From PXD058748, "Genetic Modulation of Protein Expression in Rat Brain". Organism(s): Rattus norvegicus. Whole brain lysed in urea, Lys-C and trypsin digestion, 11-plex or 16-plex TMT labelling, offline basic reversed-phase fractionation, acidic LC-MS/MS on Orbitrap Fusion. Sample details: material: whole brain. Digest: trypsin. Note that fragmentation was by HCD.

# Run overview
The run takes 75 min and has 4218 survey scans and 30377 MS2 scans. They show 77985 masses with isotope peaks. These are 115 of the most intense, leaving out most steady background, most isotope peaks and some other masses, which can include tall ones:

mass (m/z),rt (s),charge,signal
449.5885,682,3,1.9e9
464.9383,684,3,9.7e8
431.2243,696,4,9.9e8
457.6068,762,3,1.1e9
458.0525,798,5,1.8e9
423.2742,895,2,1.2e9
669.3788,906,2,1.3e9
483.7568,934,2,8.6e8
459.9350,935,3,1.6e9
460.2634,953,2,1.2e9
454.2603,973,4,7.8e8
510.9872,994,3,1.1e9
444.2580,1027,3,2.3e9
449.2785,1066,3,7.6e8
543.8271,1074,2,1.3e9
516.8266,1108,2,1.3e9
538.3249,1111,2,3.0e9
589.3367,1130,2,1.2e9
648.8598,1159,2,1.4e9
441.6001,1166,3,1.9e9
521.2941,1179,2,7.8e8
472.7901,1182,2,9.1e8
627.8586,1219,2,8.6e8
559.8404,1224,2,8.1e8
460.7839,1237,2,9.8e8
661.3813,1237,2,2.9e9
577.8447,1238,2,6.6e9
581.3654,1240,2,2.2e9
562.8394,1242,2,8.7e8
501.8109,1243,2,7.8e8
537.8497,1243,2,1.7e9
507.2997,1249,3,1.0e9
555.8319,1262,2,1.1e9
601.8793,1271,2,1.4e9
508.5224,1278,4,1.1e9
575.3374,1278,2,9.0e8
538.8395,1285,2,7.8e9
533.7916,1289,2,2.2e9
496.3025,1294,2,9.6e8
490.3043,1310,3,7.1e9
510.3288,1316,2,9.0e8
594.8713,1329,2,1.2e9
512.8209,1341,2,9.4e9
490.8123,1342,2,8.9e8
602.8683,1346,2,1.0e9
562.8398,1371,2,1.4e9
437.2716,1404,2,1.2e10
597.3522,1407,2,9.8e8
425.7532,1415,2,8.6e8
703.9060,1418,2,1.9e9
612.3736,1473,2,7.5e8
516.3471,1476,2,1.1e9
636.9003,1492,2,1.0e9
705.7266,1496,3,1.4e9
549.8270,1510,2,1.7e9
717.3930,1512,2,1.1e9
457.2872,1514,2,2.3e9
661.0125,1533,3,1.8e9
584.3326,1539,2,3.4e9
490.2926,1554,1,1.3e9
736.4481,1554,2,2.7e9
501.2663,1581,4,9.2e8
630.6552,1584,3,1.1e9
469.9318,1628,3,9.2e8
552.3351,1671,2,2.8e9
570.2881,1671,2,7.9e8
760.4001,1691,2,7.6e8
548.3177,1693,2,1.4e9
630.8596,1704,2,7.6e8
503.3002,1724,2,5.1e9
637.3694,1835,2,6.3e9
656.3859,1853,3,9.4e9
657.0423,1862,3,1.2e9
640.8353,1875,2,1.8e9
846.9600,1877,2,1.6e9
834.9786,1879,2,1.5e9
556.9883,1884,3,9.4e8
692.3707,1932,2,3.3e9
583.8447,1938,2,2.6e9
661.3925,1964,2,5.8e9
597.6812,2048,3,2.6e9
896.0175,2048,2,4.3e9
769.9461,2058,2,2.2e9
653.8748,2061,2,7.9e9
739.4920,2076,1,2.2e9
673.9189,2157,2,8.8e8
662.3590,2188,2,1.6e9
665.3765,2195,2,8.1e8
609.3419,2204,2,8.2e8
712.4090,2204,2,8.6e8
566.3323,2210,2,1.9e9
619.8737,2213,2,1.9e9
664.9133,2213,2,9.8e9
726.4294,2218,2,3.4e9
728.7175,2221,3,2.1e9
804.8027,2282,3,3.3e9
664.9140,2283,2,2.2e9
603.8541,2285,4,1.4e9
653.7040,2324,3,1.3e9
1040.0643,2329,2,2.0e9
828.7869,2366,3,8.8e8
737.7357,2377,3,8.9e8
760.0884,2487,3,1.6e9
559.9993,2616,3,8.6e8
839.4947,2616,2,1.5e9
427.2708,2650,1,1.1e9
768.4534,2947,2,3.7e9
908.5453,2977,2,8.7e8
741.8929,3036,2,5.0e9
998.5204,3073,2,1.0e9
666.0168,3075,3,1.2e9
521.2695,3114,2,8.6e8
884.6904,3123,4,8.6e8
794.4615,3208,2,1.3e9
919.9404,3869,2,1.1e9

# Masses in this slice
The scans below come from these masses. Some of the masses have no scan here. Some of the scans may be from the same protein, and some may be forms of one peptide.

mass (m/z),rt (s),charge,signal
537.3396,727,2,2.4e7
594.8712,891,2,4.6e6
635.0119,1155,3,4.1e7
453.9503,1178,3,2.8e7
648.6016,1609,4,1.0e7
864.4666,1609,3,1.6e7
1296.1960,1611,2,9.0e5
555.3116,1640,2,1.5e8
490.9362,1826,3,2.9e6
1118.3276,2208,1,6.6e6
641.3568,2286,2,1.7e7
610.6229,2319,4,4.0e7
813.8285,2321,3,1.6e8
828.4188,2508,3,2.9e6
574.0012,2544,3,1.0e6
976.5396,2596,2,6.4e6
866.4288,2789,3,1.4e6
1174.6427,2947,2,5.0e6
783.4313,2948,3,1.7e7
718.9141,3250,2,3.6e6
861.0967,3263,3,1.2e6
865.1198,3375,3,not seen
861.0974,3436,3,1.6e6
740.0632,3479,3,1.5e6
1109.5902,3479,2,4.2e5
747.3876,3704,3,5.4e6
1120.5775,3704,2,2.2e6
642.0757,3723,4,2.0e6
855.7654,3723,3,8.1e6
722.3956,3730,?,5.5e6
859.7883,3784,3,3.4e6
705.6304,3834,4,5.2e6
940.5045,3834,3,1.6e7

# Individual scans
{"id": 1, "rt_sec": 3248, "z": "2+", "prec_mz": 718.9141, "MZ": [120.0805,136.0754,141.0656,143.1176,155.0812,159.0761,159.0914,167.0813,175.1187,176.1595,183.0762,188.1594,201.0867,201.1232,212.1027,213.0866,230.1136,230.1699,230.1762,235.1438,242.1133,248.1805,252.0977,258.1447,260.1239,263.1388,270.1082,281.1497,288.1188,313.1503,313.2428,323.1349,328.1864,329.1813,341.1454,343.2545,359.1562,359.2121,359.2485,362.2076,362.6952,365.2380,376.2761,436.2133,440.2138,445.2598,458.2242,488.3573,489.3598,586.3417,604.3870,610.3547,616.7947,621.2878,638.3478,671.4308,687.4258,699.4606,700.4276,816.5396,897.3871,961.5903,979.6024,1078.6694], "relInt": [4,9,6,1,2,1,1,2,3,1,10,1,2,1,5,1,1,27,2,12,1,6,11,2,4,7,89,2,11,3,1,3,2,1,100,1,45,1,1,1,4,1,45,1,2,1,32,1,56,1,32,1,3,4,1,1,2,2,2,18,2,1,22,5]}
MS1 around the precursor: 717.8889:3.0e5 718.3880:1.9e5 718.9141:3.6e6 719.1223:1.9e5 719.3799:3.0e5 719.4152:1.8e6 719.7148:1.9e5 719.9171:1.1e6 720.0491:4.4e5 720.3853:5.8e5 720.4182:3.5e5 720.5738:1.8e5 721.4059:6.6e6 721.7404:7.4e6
Peak labels: immonium Y = 136.08, internal AS-H2O = 141.07, internal AS = 159.08, b2-H2O = 183.08, b2 = 201.09, internal ASA-H2O = 212.10, internal ASA = 230.11, cleaved tag = 230.17, internal VY-CO = 235.14, internal SAV = 258.14, a3 = 260.12, internal VY = 263.14, b3-H2O = 270.11, b3 = 288.12, internal VLD = 328.19, internal ASAV = 329.18, b4-H2O = 341.15, b4 = 359.16, y1-NH3 = 359.25, internal VYV = 362.21, y1 = 376.28, b5-H2O = 440.21, b5 = 458.22, y2 = 489.36, y3 = 604.39, y9-NH3^2 = 610.35, b6 = 621.29, y4-H2O = 699.46, y5 = 816.54, y6-H2O = 961.59, y6 = 979.60, y7 = 1078.67
Rank 1: [Acetyl]-SASAVYVLDLK[TMT6plex]
ID confidence: 0.99

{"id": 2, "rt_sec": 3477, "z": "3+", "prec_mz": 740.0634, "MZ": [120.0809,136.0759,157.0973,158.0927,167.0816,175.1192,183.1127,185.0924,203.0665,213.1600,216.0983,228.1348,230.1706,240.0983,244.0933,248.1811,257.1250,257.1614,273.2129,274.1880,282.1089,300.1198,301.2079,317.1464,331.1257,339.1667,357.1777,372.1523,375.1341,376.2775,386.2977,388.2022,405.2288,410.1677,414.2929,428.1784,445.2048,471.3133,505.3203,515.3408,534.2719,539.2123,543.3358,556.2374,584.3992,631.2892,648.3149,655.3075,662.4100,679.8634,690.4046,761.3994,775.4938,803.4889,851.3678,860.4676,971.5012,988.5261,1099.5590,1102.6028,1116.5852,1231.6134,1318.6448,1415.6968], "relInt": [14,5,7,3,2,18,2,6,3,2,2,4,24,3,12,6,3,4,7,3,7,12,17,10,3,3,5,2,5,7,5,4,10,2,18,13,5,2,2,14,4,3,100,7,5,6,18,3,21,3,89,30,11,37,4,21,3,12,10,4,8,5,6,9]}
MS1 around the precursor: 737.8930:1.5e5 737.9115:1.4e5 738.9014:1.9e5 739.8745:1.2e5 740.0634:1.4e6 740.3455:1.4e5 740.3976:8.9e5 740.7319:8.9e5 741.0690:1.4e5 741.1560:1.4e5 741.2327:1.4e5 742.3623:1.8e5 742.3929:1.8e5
Peak labels: immonium F = 120.08, internal PS-CO = 157.10, y1-NH3 = 158.09, internal PS-H2O = 167.08, y1 = 175.12, internal PS = 185.09, internal SD = 203.07, internal VI = 213.16, internal DQ-CO = 216.10, internal QV = 228.13, cleaved tag = 230.17, internal DQ = 244.09, internal QQ = 257.13, y2-NH3 = 257.16, a1 = 273.21, y2 = 274.19, internal PSD-H2O = 282.11, internal PSD = 300.12, b1 = 301.21, internal SDQ = 331.13, internal INE-H2O = 339.17, internal INE = 357.18, internal DQQ = 372.15, internal NEM = 375.13, a2 = 386.30, y3-NH3 = 388.20, y3 = 405.23, b2 = 414.29, internal PSDQ = 428.18, a3 = 515.34, y4 = 534.27, b3 = 543.34, internal PSDQQ = 556.24, y5-NH3 = 631.29, y5 = 648.31, internal PSDQQV = 655.31, a4 = 662.41, b4 = 690.40, y6 = 761.40, a5 = 775.49, b5 = 803.49, y7 = 860.47, y8-NH3 = 971.50, y8 = 988.53, y9-NH3 = 1099.56, b8 = 1102.60, y9 = 1116.59, y10 = 1231.61, y11 = 1318.64, y12 = 1415.70
Rank 1: [TMT6plex]-ALEFIPSDQQVINEMVR
ID confidence: 0.99

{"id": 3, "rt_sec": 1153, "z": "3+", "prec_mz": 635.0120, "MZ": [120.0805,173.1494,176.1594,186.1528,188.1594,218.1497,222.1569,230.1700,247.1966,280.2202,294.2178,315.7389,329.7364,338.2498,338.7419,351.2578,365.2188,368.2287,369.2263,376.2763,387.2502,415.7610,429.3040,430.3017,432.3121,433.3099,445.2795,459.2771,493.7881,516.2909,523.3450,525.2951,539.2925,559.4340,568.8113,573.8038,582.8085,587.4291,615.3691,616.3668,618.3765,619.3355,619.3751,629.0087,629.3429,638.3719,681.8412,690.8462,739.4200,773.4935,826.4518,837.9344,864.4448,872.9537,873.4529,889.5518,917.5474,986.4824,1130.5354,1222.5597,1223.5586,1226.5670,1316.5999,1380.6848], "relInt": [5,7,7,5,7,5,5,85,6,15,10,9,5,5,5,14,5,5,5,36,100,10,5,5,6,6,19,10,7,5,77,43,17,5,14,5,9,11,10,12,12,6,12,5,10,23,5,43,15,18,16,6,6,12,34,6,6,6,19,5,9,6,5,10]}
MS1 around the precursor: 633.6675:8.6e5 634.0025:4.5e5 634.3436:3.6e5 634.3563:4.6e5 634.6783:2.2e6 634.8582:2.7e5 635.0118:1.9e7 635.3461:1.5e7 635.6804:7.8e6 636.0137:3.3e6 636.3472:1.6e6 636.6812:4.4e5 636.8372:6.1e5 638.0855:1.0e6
Peak labels: immonium F = 120.08, cleaved tag = 230.17, b1^2 = 294.22, b2^2 = 329.74, y1 = 376.28, b3^2 = 387.25, b4^2 = 415.76, b5^2 = 459.28, y2 = 523.35, b6^2 = 539.29, a1 = 559.43, b7-H2O^2 = 573.80, b7^2 = 582.81, b1 = 587.43, precursor-H2O^3 = 629.01, precursor-NH3^3 = 629.34, y3 = 638.37, b9-H2O^2 = 681.84, b9^2 = 690.85, y4 = 739.42, b3 = 773.49, y5 = 826.45, a5 = 889.55, b5 = 917.55, y6 = 986.48, y8 = 1130.54, y10 = 1316.60, b9 = 1380.68
Rank 1: [TMT6plex]-K[TMT6plex]ADGSC[Carbamidomethyl]STDFK[TMT6plex]
ID confidence: 0.99

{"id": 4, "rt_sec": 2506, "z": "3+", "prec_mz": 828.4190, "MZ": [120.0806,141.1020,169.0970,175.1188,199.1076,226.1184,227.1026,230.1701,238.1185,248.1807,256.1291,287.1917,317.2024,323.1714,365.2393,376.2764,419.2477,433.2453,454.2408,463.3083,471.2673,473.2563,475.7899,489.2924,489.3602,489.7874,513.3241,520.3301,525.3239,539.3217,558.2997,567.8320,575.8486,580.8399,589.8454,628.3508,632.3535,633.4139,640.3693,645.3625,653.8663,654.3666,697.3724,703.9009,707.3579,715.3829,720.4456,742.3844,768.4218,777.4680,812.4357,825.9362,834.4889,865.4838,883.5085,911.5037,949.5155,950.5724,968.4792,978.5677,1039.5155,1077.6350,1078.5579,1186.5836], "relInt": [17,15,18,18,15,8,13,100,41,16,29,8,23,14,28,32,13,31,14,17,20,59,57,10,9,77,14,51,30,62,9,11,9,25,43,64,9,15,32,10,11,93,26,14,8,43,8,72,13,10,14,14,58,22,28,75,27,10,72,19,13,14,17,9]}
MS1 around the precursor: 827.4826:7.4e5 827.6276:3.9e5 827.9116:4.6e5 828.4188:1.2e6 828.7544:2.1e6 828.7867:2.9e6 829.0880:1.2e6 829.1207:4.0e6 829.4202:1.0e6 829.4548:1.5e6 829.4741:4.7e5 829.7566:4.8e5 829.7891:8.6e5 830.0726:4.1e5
Peak labels: immonium F = 120.08, y1 = 175.12, internal PGA = 226.12, cleaved tag = 230.17, internal PAS-H2O = 238.12, internal PAS = 256.13, b1 = 317.20, y7^2 = 323.17, y5-NH3 = 454.24, y5 = 471.27, b3 = 513.32, y6 = 558.30, b4 = 628.35, b5-H2O = 697.37, b5 = 715.38, y8 = 742.38, b6 = 812.44, a7 = 883.51, b7 = 911.50, y10 = 968.48, y11 = 1039.52, y12 = 1186.58
Rank 1: [TMT6plex]-SPVDSPVPASMFAPEPSSPGAAR
ID confidence: 0.99

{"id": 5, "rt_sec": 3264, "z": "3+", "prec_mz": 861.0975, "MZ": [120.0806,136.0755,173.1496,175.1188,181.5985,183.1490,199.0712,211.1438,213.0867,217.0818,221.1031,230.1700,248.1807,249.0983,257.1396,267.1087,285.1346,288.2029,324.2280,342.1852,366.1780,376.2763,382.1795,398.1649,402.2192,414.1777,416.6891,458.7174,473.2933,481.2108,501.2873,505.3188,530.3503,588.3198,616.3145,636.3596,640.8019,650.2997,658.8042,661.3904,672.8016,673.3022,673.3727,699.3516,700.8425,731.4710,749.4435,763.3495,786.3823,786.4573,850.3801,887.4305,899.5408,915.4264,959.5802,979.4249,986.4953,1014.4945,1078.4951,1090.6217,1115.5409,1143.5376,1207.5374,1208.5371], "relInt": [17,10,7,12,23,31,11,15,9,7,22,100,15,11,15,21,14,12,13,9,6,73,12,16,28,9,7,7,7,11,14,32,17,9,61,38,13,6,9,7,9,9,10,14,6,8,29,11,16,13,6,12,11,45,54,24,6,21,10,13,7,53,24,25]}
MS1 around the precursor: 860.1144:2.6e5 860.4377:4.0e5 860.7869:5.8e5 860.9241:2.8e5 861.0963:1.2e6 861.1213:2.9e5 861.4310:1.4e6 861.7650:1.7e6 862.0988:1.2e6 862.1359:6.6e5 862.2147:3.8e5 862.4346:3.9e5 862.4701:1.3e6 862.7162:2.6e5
Peak labels: immonium F = 120.08, cleaved tag = 230.17, internal PIL = 324.23, internal MPI = 342.19, internal VEH = 366.18, y1 = 376.28, b2 = 402.22, internal EHF = 414.18, a3 = 473.29, b3 = 501.29, y2 = 505.32, a4 = 588.32, b4 = 616.31, y3 = 636.36, b10^2 = 672.80, b10^2 iso1 = 673.30, b5-CH4SO = 699.35, y4 = 749.44, b5 = 763.35, b6-CH4SO = 786.38, b6 = 850.38, b7-CH4SO = 915.43, y6 = 959.58, b7 = 979.42, b8-CH4SO = 1014.49, b8 = 1078.50, y7 = 1090.62, b9-CH4SO = 1143.54, b9 = 1207.54, b9 iso1 = 1208.54
Rank 1: [TMT6plex]-GDVDM[Oxidation]SEVEHFMPILMEK[TMT6plex]
ID confidence: 0.99

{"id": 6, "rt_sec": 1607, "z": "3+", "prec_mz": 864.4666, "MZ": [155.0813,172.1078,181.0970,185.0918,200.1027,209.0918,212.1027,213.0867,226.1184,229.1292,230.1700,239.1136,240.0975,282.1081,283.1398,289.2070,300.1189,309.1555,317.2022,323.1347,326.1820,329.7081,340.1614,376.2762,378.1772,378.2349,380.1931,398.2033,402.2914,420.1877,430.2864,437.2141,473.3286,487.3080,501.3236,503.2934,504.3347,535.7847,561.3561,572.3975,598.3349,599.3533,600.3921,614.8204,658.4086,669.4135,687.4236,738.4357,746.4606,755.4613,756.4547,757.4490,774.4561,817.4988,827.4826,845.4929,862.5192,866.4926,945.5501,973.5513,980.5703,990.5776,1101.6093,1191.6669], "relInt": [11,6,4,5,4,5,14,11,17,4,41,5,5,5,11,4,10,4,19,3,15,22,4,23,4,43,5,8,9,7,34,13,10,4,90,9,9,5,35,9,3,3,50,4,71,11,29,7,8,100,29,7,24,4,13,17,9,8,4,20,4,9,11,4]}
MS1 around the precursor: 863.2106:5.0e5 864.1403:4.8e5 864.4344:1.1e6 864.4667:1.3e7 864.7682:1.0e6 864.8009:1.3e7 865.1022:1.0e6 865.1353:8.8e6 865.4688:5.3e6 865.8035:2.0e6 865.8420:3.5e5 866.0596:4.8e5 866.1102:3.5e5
Peak labels: internal PG = 155.08, internal AQ-CO = 172.11, internal SP = 185.09, internal AQ = 200.10, internal PGG = 212.10, internal PD = 213.09, internal QP = 226.12, cleaved tag = 230.17, internal PDS-H2O = 282.11, internal GPQ = 283.14, a1 = 289.21, internal PDS = 300.12, internal PGGP = 309.16, b1 = 317.20, y4^2 = 329.71, internal GGPQ = 340.16, y1 = 376.28, y5^2 = 378.23, internal GPQP = 380.19, a2 = 402.29, b2 = 430.29, internal PGGPQ = 437.21, a3 = 473.33, y2-NH3 = 487.31, b3 = 501.32, y2 = 504.33, y3 = 561.36, a4 = 572.40, b4 = 600.39, y4 = 658.41, b5-H2O = 669.41, b5 = 687.42, y5-NH3 = 738.44, a6 = 746.46, y5 = 755.46, b6 = 774.46, a7 = 817.50, b7-H2O = 827.48, b7 = 845.49, y6-NH3 = 866.49, b8 = 973.55, y7 = 980.57, b9 = 1101.61, y10 = 1191.67
Rank 1: [TMT6plex]-SLAVSSAQQPDSPGGPQPPGQK[TMT6plex]
ID confidence: 0.99

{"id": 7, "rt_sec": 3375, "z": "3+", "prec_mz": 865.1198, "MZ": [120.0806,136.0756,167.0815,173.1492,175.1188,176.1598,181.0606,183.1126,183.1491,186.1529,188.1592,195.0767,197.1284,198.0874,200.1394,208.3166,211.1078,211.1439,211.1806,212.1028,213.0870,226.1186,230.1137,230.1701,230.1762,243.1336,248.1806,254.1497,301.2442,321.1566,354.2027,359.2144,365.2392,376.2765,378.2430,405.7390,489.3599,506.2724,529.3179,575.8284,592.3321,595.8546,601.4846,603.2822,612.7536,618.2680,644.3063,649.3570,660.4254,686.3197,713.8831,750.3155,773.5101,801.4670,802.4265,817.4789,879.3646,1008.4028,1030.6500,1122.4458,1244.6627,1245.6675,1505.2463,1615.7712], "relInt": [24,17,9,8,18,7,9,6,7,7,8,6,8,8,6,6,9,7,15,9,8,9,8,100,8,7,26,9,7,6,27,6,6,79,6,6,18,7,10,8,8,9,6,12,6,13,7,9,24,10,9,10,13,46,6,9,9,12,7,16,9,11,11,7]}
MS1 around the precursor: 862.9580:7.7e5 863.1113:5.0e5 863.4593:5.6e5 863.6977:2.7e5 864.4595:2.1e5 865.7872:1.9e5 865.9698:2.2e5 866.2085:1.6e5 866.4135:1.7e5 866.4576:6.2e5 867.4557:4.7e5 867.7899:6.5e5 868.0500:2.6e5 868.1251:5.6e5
Peak labels: cleaved tag = 230.17, b1 = 359.21, y1 = 376.28, y2 = 489.36, b3 = 603.28, y4 = 660.43, b4-CH4SO = 686.32, b4 = 750.32, y5 = 773.51, b5 = 879.36, b6 = 1008.40, y8 = 1030.65, b7 = 1122.45
Rank 1: [TMT6plex]-EDEM[Oxidation]EENLTQVGSILGNLK[TMT6plex]
ID confidence: 0.99

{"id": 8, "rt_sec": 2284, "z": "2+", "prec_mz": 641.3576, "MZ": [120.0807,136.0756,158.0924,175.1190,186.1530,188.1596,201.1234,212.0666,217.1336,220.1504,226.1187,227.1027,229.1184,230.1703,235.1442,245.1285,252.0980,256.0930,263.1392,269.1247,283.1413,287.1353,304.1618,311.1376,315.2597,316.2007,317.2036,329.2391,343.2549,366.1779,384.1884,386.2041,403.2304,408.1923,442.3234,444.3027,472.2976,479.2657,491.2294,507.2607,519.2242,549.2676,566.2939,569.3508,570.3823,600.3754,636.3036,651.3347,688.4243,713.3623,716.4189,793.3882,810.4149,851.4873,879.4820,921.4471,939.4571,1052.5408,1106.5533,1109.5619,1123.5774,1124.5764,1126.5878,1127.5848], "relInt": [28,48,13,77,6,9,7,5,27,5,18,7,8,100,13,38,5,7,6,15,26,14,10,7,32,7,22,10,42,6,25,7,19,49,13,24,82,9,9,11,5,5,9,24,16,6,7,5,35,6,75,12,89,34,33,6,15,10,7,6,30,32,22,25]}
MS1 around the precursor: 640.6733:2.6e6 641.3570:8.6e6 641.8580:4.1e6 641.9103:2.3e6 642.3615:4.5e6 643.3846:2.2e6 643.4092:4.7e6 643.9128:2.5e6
Peak labels: immonium F = 120.08, immonium Y = 136.08, y1-NH3 = 158.09, y1 = 175.12, internal VE-CO = 201.12, internal PF-CO = 217.13, internal EP = 227.10, internal VE = 229.12, cleaved tag = 230.17, internal YV-CO = 235.14, internal PF = 245.13, internal YV = 263.14, y2-NH3 = 287.14, y2 = 304.16, internal FY = 311.14, a1 = 315.26, b1 = 343.25, y3-NH3 = 386.20, y3 = 403.23, internal PFY = 408.19, a2 = 444.30, b2 = 472.30, internal PFYV = 507.26, y4-NH3 = 549.27, y4 = 566.29, b3 = 569.35, internal PFYVE = 636.30, a4 = 688.42, y5 = 713.36, b4 = 716.42, y6-NH3 = 793.39, y6 = 810.41, a5 = 851.49, b5 = 879.48, y7-H2O = 921.45, y7 = 939.46
Rank 1: [TMT6plex]-LEPFYVER
ID confidence: 0.99

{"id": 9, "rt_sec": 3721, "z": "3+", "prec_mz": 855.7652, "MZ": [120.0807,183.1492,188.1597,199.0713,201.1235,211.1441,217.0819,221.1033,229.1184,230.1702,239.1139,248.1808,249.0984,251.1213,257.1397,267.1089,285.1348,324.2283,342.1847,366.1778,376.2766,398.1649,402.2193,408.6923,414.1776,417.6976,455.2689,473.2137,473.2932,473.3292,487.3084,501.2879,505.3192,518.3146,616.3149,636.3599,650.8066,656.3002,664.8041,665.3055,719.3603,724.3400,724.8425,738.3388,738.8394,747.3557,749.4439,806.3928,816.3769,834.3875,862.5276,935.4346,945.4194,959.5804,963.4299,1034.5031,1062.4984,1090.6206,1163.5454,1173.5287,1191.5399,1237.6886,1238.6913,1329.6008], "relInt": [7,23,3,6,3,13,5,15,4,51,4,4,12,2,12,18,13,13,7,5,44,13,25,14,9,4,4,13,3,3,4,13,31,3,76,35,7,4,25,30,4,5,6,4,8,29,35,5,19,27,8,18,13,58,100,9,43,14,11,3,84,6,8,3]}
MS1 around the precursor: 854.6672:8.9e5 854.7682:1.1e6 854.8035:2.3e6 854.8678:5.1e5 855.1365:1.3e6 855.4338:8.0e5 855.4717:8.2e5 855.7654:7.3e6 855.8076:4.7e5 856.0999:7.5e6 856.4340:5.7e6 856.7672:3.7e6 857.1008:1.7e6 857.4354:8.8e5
Compared with scan 5, this peptide measures about 16.00 Da lighter. Shared peaks include that scan's b3, b4, y1, y2, y3, y4, y6 and y7. Moved by the same mass: that scan's b5 to 747.36, b6 to 834.39, b7 to 963.43, b8 to 1062.50, b9 to 1191.54.
Peak labels: immonium F = 120.08, internal PI-CO = 183.15, internal SE-H2O = 199.07, internal EV-CO = 201.12, internal PI = 211.14, internal SE = 217.08, internal EV = 229.12, cleaved tag = 230.17, internal EH-CO = 239.11, internal EH-H2O = 249.10, internal HF-CO = 257.14, internal EH = 267.11, internal HF = 285.13, internal PIL = 324.23, internal MPI = 342.18, internal VEH = 366.18, y1 = 376.28, b2 = 402.22, internal EHF = 414.18, internal MPIL = 455.27, a3 = 473.29, y2-H2O = 487.31, b3 = 501.29, y2 = 505.32, b4 = 616.31, y3 = 636.36, b10^2 = 664.80, b10^2 iso1 = 665.31, a5 = 719.36, b11^2 = 738.34, b11^2 iso1 = 738.84, b5 = 747.36, y4 = 749.44, a6 = 806.39, b6-H2O = 816.38, b6 = 834.39, y5 = 862.53, a7 = 935.43, b7-H2O = 945.42, y6 = 959.58, b7 = 963.43, a8 = 1034.50, b8 = 1062.50, y7 = 1090.62, a9 = 1163.55, b9-H2O = 1173.53, b9 = 1191.54, y8 = 1237.69, y8 iso1 = 1238.69
Rank 1: [TMT6plex]-GDVDMSEVEHFMPILMEK[TMT6plex]
ID confidence: 0.99

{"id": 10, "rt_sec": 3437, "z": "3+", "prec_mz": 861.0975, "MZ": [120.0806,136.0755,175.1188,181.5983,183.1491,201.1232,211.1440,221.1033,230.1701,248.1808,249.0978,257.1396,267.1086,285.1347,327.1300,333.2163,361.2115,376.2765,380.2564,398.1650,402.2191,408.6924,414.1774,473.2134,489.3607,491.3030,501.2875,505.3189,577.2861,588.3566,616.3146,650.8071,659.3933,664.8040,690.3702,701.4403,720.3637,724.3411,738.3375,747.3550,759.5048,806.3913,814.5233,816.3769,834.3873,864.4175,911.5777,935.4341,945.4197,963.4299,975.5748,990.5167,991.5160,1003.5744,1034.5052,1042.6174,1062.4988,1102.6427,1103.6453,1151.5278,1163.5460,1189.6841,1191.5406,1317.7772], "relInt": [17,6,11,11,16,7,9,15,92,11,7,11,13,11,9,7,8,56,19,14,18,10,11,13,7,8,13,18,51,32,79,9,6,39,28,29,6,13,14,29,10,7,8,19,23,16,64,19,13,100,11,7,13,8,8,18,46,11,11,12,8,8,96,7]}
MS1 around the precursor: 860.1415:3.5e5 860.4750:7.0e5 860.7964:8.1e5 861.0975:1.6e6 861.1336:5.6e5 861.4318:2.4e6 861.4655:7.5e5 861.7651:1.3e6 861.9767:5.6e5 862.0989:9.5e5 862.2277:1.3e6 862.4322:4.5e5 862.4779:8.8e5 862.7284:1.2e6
The same precursor as scan 5, but 3 min later. A modification may sit on another residue here, which would move the fragments between the two sites. Recurring here: scan 5's b2, b3, b4, y1 and y2.
Peak labels: immonium F = 120.08, internal PI-CO = 183.15, internal PI = 211.14, cleaved tag = 230.17, internal EH-H2O = 249.10, internal HF-CO = 257.14, internal EH = 267.11, internal HF = 285.13, y1 = 376.28, b2 = 402.22, internal EHF = 414.18, b3 = 501.29, y2 = 505.32, y3-CH4SO = 588.36, b4 = 616.31, b10^2 = 664.80, y4-CH4SO = 701.44, b11^2 = 738.34, b5 = 747.36, a6 = 806.39, y5-CH4SO = 814.52, b6-H2O = 816.38, b6 = 834.39, y6-CH4SO = 911.58, a7 = 935.43, b7-H2O = 945.42, b7 = 963.43, y6 = 975.57, a8 = 1034.51, y7-CH4SO = 1042.62, b8 = 1062.50, a9 = 1163.55, y8-CH4SO = 1189.68, b9 = 1191.54
Rank 1: [TMT6plex]-GDVDMSEVEHFMPILM[Oxidation]EK[TMT6plex]
ID confidence: 0.95

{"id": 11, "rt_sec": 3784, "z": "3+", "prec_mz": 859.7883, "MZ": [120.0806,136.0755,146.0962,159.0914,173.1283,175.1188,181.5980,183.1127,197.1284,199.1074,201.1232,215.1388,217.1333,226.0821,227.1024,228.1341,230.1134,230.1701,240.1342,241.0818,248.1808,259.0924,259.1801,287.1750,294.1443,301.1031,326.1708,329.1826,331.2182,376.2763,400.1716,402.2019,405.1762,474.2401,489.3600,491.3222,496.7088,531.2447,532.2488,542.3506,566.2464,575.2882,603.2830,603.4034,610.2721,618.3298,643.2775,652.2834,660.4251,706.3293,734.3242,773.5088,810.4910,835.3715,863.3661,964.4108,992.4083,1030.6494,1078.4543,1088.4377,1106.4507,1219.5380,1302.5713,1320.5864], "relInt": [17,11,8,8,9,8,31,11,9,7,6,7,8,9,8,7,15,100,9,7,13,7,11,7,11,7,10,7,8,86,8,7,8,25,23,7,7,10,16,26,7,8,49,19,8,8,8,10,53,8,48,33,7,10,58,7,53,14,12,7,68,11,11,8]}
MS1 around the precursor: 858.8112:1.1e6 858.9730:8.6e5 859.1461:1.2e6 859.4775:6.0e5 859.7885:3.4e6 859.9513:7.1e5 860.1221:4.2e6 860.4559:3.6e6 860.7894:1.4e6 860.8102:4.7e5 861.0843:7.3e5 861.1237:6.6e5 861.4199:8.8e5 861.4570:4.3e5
Compared with scan 7, this peptide measures about 15.99 Da lighter. The peaks in common include scan 7's b3, y1, y2, y4, y5 and y8. Moved by the same mass: that scan's b4 to 734.32, b5 to 863.37, b6 to 992.41, b7 to 1106.45.
Peak labels: internal SI-CO = 173.13, internal SI-H2O = 183.11, internal LT-H2O = 197.13, internal SI = 201.12, internal LT = 215.14, internal NL = 228.13, internal TQ = 230.11, cleaved tag = 230.17, internal EE-H2O = 241.08, internal EE = 259.09, internal NLT = 329.18, a1 = 331.22, y1 = 376.28, b2 = 474.24, y2 = 489.36, a3 = 575.29, b3 = 603.28, y3 = 603.40, y4 = 660.43, a4 = 706.33, b4 = 734.32, y5 = 773.51, a5 = 835.37, b5 = 863.37, a6 = 964.41, b6 = 992.41, y8 = 1030.65, a7 = 1078.45, b7-H2O = 1088.44, b7 = 1106.45, b8 = 1219.54, b9-H2O = 1302.57, b9 = 1320.59
Rank 1: [TMT6plex]-EDEMEENLTQVGSILGNLK[TMT6plex]
ID confidence: 0.99

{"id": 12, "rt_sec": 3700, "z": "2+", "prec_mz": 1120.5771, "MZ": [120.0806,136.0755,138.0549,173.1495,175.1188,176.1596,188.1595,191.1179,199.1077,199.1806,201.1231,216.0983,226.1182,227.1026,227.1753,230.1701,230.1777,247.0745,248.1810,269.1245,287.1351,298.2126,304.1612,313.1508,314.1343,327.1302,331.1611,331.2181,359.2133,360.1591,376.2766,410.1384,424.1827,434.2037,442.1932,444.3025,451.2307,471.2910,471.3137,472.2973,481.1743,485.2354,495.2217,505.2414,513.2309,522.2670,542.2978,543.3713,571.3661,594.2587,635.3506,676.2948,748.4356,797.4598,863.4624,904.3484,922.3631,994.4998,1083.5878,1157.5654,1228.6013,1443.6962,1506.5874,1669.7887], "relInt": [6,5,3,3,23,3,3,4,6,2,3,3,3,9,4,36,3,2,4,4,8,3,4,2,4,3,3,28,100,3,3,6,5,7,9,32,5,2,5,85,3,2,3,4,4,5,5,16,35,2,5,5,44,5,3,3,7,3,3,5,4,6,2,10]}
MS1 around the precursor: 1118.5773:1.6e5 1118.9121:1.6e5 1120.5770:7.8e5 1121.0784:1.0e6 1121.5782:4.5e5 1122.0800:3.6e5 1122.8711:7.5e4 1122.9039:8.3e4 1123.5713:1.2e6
Peak labels: immonium F = 120.08, immonium Y = 136.08, y1 = 175.12, internal PE-CO = 199.11, internal LL-CO = 199.18, internal SQ = 216.10, internal PE = 227.10, internal LL = 227.18, cleaved tag = 230.17, internal MD = 247.07, y2-NH3 = 287.14, internal LLA = 298.21, y2 = 304.16, internal PES = 314.13, a1 = 331.22, b1 = 359.21, internal MDL = 360.16, internal YMD = 410.14, y3-NH3 = 434.20, internal PESQ = 442.19, a2 = 444.30, y3 = 451.23, b2 = 472.30, internal AYMD = 481.17, y4-NH3 = 505.24, internal PESQA = 513.23, y4 = 522.27, a3 = 543.37, b3 = 571.37, y5 = 635.35, internal PESQAY = 676.29, y6 = 748.44, b5 = 797.46, y7 = 863.46, y8 = 994.50, b8 = 1083.59, y9 = 1157.57, y10 = 1228.60, y12 = 1443.70, y14 = 1669.79
Rank 1: [TMT6plex]-ELVPESQAYMDLLAFER
ID confidence: 0.99

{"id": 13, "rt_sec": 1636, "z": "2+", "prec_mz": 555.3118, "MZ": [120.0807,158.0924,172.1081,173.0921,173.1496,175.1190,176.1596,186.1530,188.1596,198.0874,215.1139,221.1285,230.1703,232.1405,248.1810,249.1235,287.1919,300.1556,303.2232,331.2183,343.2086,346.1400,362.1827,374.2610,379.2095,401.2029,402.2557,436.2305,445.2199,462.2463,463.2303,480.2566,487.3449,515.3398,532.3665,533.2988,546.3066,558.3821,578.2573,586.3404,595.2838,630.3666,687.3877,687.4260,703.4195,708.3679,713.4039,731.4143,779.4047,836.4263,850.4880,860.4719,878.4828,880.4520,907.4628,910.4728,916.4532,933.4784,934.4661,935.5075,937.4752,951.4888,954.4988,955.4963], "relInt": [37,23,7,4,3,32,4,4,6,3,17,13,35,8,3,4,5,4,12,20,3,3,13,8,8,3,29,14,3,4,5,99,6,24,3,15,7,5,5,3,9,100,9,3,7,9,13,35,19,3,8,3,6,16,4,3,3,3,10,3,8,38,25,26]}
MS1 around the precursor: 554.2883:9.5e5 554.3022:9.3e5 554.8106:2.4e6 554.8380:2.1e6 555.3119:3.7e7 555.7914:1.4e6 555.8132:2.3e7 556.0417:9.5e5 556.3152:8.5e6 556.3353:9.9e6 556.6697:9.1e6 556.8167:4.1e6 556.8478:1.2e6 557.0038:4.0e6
Peak labels: immonium F = 120.08, y1-NH3 = 158.09, y1 = 175.12, y2-NH3 = 215.11, internal TF-CO = 221.13, cleaved tag = 230.17, y2 = 232.14, internal TF = 249.12, internal ALD = 300.16, a1 = 303.22, b1 = 331.22, y3-NH3 = 362.18, a2 = 374.26, y3 = 379.21, internal ALDT = 401.20, b2 = 402.26, y4-H2O = 462.25, y4-NH3 = 463.23, y4 = 480.26, a3 = 487.34, b3 = 515.34, precursor-H2O^2 = 546.31, y5-NH3 = 578.26, y5 = 595.28, b4 = 630.37, a5 = 703.42, y6 = 708.37, b5-H2O = 713.40, b5 = 731.41, y7 = 779.40, a6 = 850.49, b6-H2O = 860.47, b6 = 878.48, b7 = 935.51
Rank 1: [TMT6plex]-TALDTFGR
ID confidence: 0.99

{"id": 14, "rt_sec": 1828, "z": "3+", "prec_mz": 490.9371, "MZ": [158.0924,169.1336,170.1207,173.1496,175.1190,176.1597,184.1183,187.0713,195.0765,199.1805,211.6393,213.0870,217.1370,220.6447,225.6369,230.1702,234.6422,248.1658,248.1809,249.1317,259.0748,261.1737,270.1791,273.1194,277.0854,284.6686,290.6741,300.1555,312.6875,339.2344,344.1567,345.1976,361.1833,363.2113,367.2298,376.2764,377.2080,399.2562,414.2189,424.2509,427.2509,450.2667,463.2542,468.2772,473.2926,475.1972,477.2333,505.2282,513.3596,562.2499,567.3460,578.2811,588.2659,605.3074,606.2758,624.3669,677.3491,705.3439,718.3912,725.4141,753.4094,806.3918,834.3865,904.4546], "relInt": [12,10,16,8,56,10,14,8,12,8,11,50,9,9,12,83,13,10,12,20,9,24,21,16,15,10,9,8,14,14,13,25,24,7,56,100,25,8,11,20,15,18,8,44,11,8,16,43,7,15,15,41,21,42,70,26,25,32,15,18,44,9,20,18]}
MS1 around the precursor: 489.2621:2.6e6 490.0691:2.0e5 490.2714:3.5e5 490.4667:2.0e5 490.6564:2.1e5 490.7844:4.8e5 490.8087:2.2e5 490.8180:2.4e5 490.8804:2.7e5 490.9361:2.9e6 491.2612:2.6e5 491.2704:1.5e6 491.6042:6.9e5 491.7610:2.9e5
Peak labels: y1-NH3 = 158.09, y1 = 175.12, b1^2 = 184.12, b2-H2O^2 = 225.64, cleaved tag = 230.17, b2^2 = 234.64, y2-NH3 = 273.12, internal GEL = 300.16, b4^2 = 312.69, a1 = 339.23, y3-NH3 = 344.16, y3 = 361.18, b1 = 367.23, b5^2 = 377.21, b2-H2O = 450.27, b2 = 468.28, y4-NH3 = 475.20, b3 = 567.35, y5 = 605.31, b4 = 624.37, y6 = 718.39, a5 = 725.41, b5 = 753.41, y8 = 904.45
Rank 1: [TMT6plex]-HTVGELLMADR
ID confidence: 0.99

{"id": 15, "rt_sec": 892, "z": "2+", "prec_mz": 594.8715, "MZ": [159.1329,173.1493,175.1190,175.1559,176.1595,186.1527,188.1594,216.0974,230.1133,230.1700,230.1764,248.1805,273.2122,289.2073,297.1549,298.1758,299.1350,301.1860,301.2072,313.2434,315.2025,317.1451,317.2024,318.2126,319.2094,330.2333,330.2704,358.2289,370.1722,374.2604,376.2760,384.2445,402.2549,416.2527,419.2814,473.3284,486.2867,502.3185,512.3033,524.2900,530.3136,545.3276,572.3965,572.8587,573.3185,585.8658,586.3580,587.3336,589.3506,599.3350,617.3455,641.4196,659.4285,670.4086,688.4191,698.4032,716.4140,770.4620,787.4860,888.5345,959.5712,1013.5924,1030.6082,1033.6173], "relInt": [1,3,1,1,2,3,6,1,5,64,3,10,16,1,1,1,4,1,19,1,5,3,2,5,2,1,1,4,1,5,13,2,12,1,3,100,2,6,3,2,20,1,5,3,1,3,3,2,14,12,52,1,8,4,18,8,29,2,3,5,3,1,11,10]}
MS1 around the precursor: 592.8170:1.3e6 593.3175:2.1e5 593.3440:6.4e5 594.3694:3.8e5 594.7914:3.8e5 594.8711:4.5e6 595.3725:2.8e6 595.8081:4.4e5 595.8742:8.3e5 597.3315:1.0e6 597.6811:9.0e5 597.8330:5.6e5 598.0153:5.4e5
Peak labels: internal QS = 216.10, internal TQ = 230.11, cleaved tag = 230.17, a1 = 273.21, internal TQS-H2O = 299.14, b1 = 301.21, internal TQS = 317.15, a2 = 374.26, y1 = 376.28, b2-H2O = 384.24, b2 = 402.25, y2 = 473.33, a3 = 502.32, b3-H2O = 512.30, b3 = 530.31, y3 = 572.40, precursor-H2O^2 = 585.87, precursor-NH3^2 = 586.36, a4 = 589.35, b4-H2O = 599.34, b4 = 617.35, y4-H2O = 641.42, y4 = 659.43, a5 = 688.42, b5-H2O = 698.40, b5 = 716.41, y5-NH3 = 770.46, y5 = 787.49, y6 = 888.53
Rank 1: [TMT6plex]-ATQSVPK[TMT6plex]
ID confidence: 0.99

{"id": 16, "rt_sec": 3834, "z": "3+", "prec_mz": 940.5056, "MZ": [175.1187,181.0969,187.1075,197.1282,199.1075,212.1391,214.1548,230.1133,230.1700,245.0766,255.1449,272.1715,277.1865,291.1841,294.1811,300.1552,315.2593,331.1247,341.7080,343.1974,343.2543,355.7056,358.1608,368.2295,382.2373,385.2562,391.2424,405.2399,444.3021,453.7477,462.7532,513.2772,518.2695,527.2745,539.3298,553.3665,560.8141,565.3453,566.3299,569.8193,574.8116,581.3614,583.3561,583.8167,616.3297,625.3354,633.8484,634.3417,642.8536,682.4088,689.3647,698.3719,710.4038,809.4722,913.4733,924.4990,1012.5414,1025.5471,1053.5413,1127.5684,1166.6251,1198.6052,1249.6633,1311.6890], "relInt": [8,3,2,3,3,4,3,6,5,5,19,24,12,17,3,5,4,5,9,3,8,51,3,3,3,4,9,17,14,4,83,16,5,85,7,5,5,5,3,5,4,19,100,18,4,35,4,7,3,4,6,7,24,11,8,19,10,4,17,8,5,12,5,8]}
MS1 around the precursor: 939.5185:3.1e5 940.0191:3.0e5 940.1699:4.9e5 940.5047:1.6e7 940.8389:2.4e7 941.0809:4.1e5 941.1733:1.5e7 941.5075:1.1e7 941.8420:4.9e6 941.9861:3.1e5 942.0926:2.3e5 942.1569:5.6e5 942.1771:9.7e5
Peak labels: y1 = 175.12, internal PT-H2O = 181.10, internal VS = 187.11, internal PT = 199.11, internal TQ = 230.11, cleaved tag = 230.17, internal DE = 245.08, y2-NH3 = 255.14, y2 = 272.17, b3^2 = 291.18, internal IAD = 300.16, a1 = 315.26, internal SQD = 331.12, internal LTQ = 343.20, b1 = 343.25, b4^2 = 355.71, internal DEL = 358.16, y3-NH3 = 368.23, y3 = 385.26, b5^2 = 405.24, b2 = 444.30, b6-H2O^2 = 453.75, b6^2 = 462.75, b7-H2O^2 = 518.27, b7^2 = 527.27, a3 = 553.37, y5-H2O = 565.35, y5-NH3 = 566.33, b8-H2O^2 = 574.81, b3 = 581.36, y5 = 583.36, b8^2 = 583.82, b9-H2O^2 = 625.34, b9^2 = 634.34, a4 = 682.41, b10-H2O^2 = 689.36, b4 = 710.40, b5 = 809.47, y8 = 913.47, b6 = 924.50, y9 = 1012.54, a7 = 1025.55, b7 = 1053.54, y10 = 1127.57, b8 = 1166.63, y11 = 1198.61, b9-H2O = 1249.66, y12 = 1311.69
Rank 1: [TMT6plex]-ITHEVDELTQIIADVSQDPTLPR
ID confidence: 0.99

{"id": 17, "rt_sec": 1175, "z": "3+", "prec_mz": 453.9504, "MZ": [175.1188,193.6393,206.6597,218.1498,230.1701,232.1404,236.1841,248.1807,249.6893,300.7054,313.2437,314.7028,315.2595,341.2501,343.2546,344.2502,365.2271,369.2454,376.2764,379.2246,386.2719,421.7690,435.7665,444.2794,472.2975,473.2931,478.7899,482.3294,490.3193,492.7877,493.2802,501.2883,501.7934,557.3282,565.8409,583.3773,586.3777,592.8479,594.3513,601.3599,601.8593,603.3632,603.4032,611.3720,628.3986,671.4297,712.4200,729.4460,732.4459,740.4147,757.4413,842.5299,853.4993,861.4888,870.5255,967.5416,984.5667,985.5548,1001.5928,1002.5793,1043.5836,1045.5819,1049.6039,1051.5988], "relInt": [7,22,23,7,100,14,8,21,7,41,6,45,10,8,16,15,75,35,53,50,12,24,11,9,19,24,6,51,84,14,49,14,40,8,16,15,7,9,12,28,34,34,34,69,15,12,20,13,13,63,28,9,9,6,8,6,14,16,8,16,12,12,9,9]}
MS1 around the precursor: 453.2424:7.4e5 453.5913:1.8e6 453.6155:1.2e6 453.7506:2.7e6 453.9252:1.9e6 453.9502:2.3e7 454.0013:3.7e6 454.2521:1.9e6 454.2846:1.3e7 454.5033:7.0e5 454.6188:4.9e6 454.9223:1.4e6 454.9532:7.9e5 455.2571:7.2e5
Peak labels: b1^2 = 193.64, cleaved tag = 230.17, b3^2 = 314.70, y1 = 376.28, b4^2 = 379.22, b1 = 386.27, b5^2 = 435.77, y2-NH3 = 473.29, y6-H2O^2 = 478.79, b2-NH3 = 482.33, y2 = 490.32, b6^2 = 492.79, y3-NH3 = 586.38, y3 = 603.40, b3-NH3 = 611.37, b3 = 628.40, a4 = 729.45, y4 = 732.45, b4-NH3 = 740.41, b4 = 757.44, a5 = 842.53, b5-NH3 = 853.50, y5 = 861.49, b5 = 870.53, b6-NH3 = 967.54, b6 = 984.57
Rank 1: [TMT6plex]-RIEELNK[TMT6plex]
ID confidence: 0.99

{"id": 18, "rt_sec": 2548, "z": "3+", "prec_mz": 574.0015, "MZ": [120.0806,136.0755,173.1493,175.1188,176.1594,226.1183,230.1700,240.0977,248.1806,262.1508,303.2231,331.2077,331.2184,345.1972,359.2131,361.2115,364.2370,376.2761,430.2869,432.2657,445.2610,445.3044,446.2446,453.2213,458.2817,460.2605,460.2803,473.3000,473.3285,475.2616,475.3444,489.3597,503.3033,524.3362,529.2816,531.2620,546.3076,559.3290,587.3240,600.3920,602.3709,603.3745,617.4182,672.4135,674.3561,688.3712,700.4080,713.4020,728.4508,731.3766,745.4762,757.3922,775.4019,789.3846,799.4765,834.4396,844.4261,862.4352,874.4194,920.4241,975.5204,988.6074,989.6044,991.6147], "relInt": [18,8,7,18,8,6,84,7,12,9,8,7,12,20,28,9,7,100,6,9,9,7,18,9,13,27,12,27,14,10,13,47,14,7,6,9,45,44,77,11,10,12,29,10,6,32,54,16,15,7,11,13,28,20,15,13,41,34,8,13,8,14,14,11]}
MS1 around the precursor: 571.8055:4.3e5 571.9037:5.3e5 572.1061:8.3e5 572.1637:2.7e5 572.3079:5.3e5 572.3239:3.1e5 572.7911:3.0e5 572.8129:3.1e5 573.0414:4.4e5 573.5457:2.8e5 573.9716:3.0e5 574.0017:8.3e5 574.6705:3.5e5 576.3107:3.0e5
Peak labels: cleaved tag = 230.17, a1 = 331.22, b1 = 359.21, y1 = 376.28, b2 = 446.24, y6^2 = 473.30, y2 = 489.36, b3 = 559.33, y3-NH3 = 600.39, y3 = 617.42, b4 = 688.37, y4-NH3 = 728.45, y4 = 745.48, b5-H2O = 757.39, b5 = 775.40, a6 = 834.44, b6-H2O = 844.43, b6 = 862.44, b7 = 975.52
Rank 1: [TMT6plex]-ESLESSLQQLK[TMT6plex]
ID confidence: 0.99

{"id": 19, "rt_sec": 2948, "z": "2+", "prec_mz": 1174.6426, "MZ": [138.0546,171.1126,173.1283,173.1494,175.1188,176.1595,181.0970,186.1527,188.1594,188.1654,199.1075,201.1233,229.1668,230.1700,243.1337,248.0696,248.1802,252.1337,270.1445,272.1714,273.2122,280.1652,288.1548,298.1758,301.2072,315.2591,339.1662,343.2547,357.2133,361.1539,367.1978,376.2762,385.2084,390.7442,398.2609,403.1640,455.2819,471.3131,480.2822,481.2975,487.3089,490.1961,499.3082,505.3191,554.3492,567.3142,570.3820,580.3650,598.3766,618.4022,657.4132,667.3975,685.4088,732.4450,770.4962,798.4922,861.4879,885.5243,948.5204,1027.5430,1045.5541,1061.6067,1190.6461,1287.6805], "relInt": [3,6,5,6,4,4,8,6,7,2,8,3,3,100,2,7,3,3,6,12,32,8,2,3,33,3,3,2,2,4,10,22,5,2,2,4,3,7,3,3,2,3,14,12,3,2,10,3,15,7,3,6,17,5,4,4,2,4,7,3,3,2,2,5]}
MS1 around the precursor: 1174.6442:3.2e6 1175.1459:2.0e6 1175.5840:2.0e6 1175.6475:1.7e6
Peak labels: internal PT-CO = 171.11, internal TV-CO = 173.13, internal PT-H2O = 181.10, internal PT = 199.11, internal TV = 201.12, cleaved tag = 230.17, internal LE = 243.13, internal SC[Carbamidomethyl] = 248.07, internal TVS-H2O = 270.14, a1 = 273.21, internal PTV-H2O = 280.17, internal TVS = 288.15, internal PTV = 298.18, b1 = 301.21, internal ISC[Carbamidomethyl] = 361.15, y1 = 376.28, internal PTVS = 385.21, b2 = 398.26, internal C[Carbamidomethyl]LE = 403.16, a3 = 471.31, b3-H2O = 481.30, y2-H2O = 487.31, internal SC[Carbamidomethyl]LE = 490.20, b3 = 499.31, y2 = 505.32, a4 = 570.38, b4-H2O = 580.37, b4 = 598.38, y3 = 618.40, a5 = 657.41, b5-H2O = 667.40, b5 = 685.41, y4 = 732.45, a6 = 770.50, b6 = 798.49, y5 = 861.49, b7 = 885.52, y6 = 948.52, b8-H2O = 1027.54, b8 = 1045.55, y7 = 1061.61, y8 = 1190.65, b10 = 1287.68
Rank 1: [TMT6plex]-APTVSISC[Carbamidomethyl]LELSENLEK[TMT6plex]
ID confidence: 0.99

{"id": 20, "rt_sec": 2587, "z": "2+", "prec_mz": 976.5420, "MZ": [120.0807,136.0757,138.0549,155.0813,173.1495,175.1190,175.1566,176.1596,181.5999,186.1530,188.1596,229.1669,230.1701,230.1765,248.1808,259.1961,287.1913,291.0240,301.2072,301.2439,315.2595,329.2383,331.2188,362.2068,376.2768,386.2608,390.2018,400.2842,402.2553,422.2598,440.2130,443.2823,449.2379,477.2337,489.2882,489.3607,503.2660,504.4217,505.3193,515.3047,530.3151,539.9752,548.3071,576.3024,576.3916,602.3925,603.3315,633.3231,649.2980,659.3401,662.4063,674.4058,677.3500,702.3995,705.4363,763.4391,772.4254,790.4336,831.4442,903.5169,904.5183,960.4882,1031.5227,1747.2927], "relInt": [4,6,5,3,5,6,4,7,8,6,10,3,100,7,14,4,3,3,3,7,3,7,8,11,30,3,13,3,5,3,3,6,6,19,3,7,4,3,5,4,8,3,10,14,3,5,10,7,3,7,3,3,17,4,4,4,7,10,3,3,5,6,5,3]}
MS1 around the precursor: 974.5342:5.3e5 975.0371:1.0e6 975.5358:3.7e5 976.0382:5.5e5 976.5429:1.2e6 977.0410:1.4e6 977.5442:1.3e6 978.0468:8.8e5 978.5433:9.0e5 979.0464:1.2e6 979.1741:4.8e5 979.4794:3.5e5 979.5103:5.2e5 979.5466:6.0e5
Peak labels: cleaved tag = 230.17, a1 = 362.21, y1 = 376.28, b1 = 390.20, a2 = 449.24, b2 = 477.23, y2 = 489.36, a3 = 548.31, b3 = 576.30, y3 = 576.39, b4-H2O = 659.34, b4 = 677.35, y4 = 705.44, b5-H2O = 772.43, b5 = 790.43, b6 = 903.52
Rank 1: [TMT6plex]-C[Carbamidomethyl]SVTLLNETESLK[TMT6plex]
ID confidence: 0.99

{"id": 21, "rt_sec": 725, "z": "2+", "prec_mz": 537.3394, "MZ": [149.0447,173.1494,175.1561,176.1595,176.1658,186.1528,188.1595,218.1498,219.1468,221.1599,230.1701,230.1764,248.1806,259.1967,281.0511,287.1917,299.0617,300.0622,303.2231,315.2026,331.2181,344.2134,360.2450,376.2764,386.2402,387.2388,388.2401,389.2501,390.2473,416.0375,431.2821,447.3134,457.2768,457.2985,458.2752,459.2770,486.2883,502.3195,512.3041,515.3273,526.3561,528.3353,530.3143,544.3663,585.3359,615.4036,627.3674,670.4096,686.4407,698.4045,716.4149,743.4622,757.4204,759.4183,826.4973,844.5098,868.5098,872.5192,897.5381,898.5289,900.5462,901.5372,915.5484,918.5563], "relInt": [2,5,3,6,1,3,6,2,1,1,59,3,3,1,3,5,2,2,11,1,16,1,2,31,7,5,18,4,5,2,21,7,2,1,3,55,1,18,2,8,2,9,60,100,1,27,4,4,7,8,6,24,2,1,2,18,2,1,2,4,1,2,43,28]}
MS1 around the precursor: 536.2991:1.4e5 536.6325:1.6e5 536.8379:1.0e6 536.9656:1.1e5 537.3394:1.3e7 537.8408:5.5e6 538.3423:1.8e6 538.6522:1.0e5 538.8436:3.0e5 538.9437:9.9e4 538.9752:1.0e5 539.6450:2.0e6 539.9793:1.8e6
Peak labels: cleaved tag = 230.17, a1 = 303.22, b1 = 331.22, a2 = 360.25, y1 = 376.28, b2 = 388.24, a3 = 431.28, y2 = 447.31, b3 = 459.28, a4 = 502.32, b4-H2O = 512.30, y3-H2O = 526.36, precursor-H2O^2 = 528.34, b4 = 530.31, y3 = 544.37, y4 = 615.40, b5 = 627.37, a6 = 670.41, y5 = 686.44, b6 = 698.40, y6 = 743.46
Rank 1: [TMT6plex]-TGAAPAK[TMT6plex]
ID confidence: 0.99

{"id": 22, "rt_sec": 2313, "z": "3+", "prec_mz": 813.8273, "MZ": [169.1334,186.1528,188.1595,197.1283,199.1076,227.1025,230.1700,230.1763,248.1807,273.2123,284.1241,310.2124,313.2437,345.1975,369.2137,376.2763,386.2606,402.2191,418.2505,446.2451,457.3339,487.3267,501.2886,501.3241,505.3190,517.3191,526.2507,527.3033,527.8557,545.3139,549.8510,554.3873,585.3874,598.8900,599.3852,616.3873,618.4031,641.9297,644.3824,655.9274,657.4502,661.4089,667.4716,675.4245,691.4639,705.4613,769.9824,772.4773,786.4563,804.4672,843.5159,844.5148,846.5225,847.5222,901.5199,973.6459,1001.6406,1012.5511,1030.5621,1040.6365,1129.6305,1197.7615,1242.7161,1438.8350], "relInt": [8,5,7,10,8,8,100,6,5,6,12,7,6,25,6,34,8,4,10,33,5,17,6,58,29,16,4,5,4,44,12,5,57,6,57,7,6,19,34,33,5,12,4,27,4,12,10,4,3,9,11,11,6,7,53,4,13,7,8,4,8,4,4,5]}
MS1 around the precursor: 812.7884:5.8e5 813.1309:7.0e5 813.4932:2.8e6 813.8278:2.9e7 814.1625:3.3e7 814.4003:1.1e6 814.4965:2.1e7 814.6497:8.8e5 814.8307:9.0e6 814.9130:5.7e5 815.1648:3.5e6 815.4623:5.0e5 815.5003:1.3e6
Peak labels: internal PV-CO = 169.13, internal PV = 197.13, internal EP-CO = 199.11, internal EP = 227.10, cleaved tag = 230.17, internal PEG = 284.12, internal PVI = 310.21, b1 = 345.20, y1 = 376.28, a2 = 418.25, b2 = 446.25, internal VK[TMT6plex] = 457.33, b5^2 = 501.32, y2 = 505.32, a3 = 517.32, internal PEGIE = 526.25, b3-H2O = 527.30, b3 = 545.31, b6^2 = 549.85, internal VK[TMT6plex]P = 554.39, b7^2 = 599.39, a4 = 616.39, y3 = 618.40, b4 = 644.38, b8^2 = 655.93, internal TVVK[TMT6plex] = 657.45, internal K[TMT6plex]PVI = 667.47, y4 = 675.42, b9^2 = 705.46, b10^2 = 769.98, y5-H2O = 786.46, y5 = 804.47, y6 = 901.52, a5 = 973.65, b5 = 1001.64, y7-H2O = 1012.55, y7 = 1030.56, y8 = 1129.63, b7 = 1197.76, y9 = 1242.72, y11 = 1438.84
Rank 1: [TMT6plex]-DTVVK[TMT6plex]PVIVEPEGIEK[TMT6plex]
ID confidence: 0.99

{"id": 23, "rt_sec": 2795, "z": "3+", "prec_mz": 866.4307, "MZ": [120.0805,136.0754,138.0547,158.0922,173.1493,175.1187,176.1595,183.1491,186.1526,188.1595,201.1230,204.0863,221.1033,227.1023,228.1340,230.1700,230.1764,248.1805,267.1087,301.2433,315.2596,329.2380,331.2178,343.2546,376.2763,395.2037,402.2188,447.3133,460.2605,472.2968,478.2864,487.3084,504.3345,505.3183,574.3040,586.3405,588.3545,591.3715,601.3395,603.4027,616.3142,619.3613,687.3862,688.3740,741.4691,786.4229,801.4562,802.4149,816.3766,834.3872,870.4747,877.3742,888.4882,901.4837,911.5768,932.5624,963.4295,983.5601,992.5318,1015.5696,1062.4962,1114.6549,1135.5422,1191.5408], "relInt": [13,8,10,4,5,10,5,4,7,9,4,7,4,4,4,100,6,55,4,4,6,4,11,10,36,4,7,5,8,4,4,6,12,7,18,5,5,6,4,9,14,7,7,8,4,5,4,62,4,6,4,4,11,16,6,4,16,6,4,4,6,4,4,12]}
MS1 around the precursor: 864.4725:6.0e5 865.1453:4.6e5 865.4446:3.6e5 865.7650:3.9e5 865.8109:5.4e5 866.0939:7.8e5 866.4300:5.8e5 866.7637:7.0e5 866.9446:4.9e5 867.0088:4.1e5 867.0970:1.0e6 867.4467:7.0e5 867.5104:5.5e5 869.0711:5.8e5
Against scan 5, this peptide measures about 16.00 Da heavier. Shared peaks include that scan's b2, b4, y1 and y2.
Peak labels: immonium F = 120.08, cleaved tag = 230.17, y1 = 376.28, b2 = 402.22, y2-H2O = 487.31, y2 = 505.32, y3-CH4SO = 588.35, b4 = 616.31, b6-H2O = 816.38, b6 = 834.39, y6-CH4SO = 911.58, b7 = 963.43, b8 = 1062.50, b9 = 1191.54
Rank 1: [TMT6plex]-GDVDMSEVEHFM[Oxidation]PILM[Oxidation]EK[TMT6plex]
ID confidence: 0.90

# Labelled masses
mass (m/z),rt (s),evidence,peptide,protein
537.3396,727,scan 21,[TMT6plex]-TGAAPAK[TMT6plex],Dlst
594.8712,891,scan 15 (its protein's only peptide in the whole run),[TMT6plex]-ATQSVPK[TMT6plex],Grpel1 (rests on one peptide)
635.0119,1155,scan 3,[TMT6plex]-K[TMT6plex]ADGSC[Carbamidomethyl]STDFK[TMT6plex],Itpka
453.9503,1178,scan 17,[TMT6plex]-RIEELNK[TMT6plex],Mta1
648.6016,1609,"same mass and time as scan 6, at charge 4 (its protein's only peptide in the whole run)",[TMT6plex]-SLAVSSAQQPDSPGGPQPPGQK[TMT6plex],Habp4 (rests on one peptide)
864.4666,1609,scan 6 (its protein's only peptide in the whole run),[TMT6plex]-SLAVSSAQQPDSPGGPQPPGQK[TMT6plex],Habp4 (rests on one peptide)
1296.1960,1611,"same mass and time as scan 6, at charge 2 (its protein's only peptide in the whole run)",[TMT6plex]-SLAVSSAQQPDSPGGPQPPGQK[TMT6plex],Habp4 (rests on one peptide)
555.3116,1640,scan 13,[TMT6plex]-TALDTFGR,Hsd17b4
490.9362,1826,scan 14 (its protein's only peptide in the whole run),[TMT6plex]-HTVGELLMADR,Slc5a6 (rests on one peptide)
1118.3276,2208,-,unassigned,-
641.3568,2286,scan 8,[TMT6plex]-LEPFYVER,Dpp8
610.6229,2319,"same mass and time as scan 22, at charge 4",[TMT6plex]-DTVVK[TMT6plex]PVIVEPEGIEK[TMT6plex],A1m
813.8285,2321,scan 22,[TMT6plex]-DTVVK[TMT6plex]PVIVEPEGIEK[TMT6plex],A1m
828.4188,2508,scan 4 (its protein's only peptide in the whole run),[TMT6plex]-SPVDSPVPASMFAPEPSSPGAAR,Gtpbp1 (rests on one peptide)
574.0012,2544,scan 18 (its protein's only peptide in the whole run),[TMT6plex]-ESLESSLQQLK[TMT6plex],Ifit2 (rests on one peptide)
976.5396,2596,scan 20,[TMT6plex]-C[Carbamidomethyl]SVTLLNETESLK[TMT6plex],Mta1
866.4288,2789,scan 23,[TMT6plex]-GDVDMSEVEHFM[Oxidation]PILM[Oxidation]EK[TMT6plex],Ap1m1
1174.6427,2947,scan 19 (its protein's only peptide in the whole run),[TMT6plex]-APTVSISC[Carbamidomethyl]LELSENLEK[TMT6plex],Slc30a1 (rests on one peptide)
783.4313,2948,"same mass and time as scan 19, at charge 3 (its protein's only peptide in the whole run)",[TMT6plex]-APTVSISC[Carbamidomethyl]LELSENLEK[TMT6plex],Slc30a1 (rests on one peptide)
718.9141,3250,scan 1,[Acetyl]-SASAVYVLDLK[TMT6plex],Ap1m1
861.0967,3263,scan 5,[TMT6plex]-GDVDM[Oxidation]SEVEHFMPILMEK[TMT6plex],Ap1m1
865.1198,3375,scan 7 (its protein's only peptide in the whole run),[TMT6plex]-EDEM[Oxidation]EENLTQVGSILGNLK[TMT6plex],Snap23 (rests on one peptide)
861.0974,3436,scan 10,[TMT6plex]-GDVDMSEVEHFMPILM[Oxidation]EK[TMT6plex],Ap1m1
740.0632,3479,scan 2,[TMT6plex]-ALEFIPSDQQVINEMVR,Pum1
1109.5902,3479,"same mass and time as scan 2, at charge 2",[TMT6plex]-ALEFIPSDQQVINEMVR,Pum1
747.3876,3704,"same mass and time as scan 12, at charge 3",[TMT6plex]-ELVPESQAYMDLLAFER,Smarcd1
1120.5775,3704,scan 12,[TMT6plex]-ELVPESQAYMDLLAFER,Smarcd1
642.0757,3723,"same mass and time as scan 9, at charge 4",[TMT6plex]-GDVDMSEVEHFMPILMEK[TMT6plex],Ap1m1
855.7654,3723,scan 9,[TMT6plex]-GDVDMSEVEHFMPILMEK[TMT6plex],Ap1m1
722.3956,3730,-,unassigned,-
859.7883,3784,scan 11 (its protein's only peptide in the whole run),[TMT6plex]-EDEMEENLTQVGSILGNLK[TMT6plex],Snap23 (rests on one peptide)
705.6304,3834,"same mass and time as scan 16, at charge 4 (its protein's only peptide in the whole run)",[TMT6plex]-ITHEVDELTQIIADVSQDPTLPR,Polr2i (rests on one peptide)
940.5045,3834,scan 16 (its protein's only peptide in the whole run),[TMT6plex]-ITHEVDELTQIIADVSQDPTLPR,Polr2i (rests on one peptide)

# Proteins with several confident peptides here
- Scans 1, 5, 9, 10 and 23: 2 peptides of AP-1 complex subunit mu-1 (Ap1m1, Q32Q06). These scans cover residues 2-12 and 23-40 of its 423 residues.
- Scans 17 and 20: 2 peptides of Metastasis-associated protein MTA1 (Mta1, Q62599). These scans cover residues 26-32 and 126-138 of its 703 residues.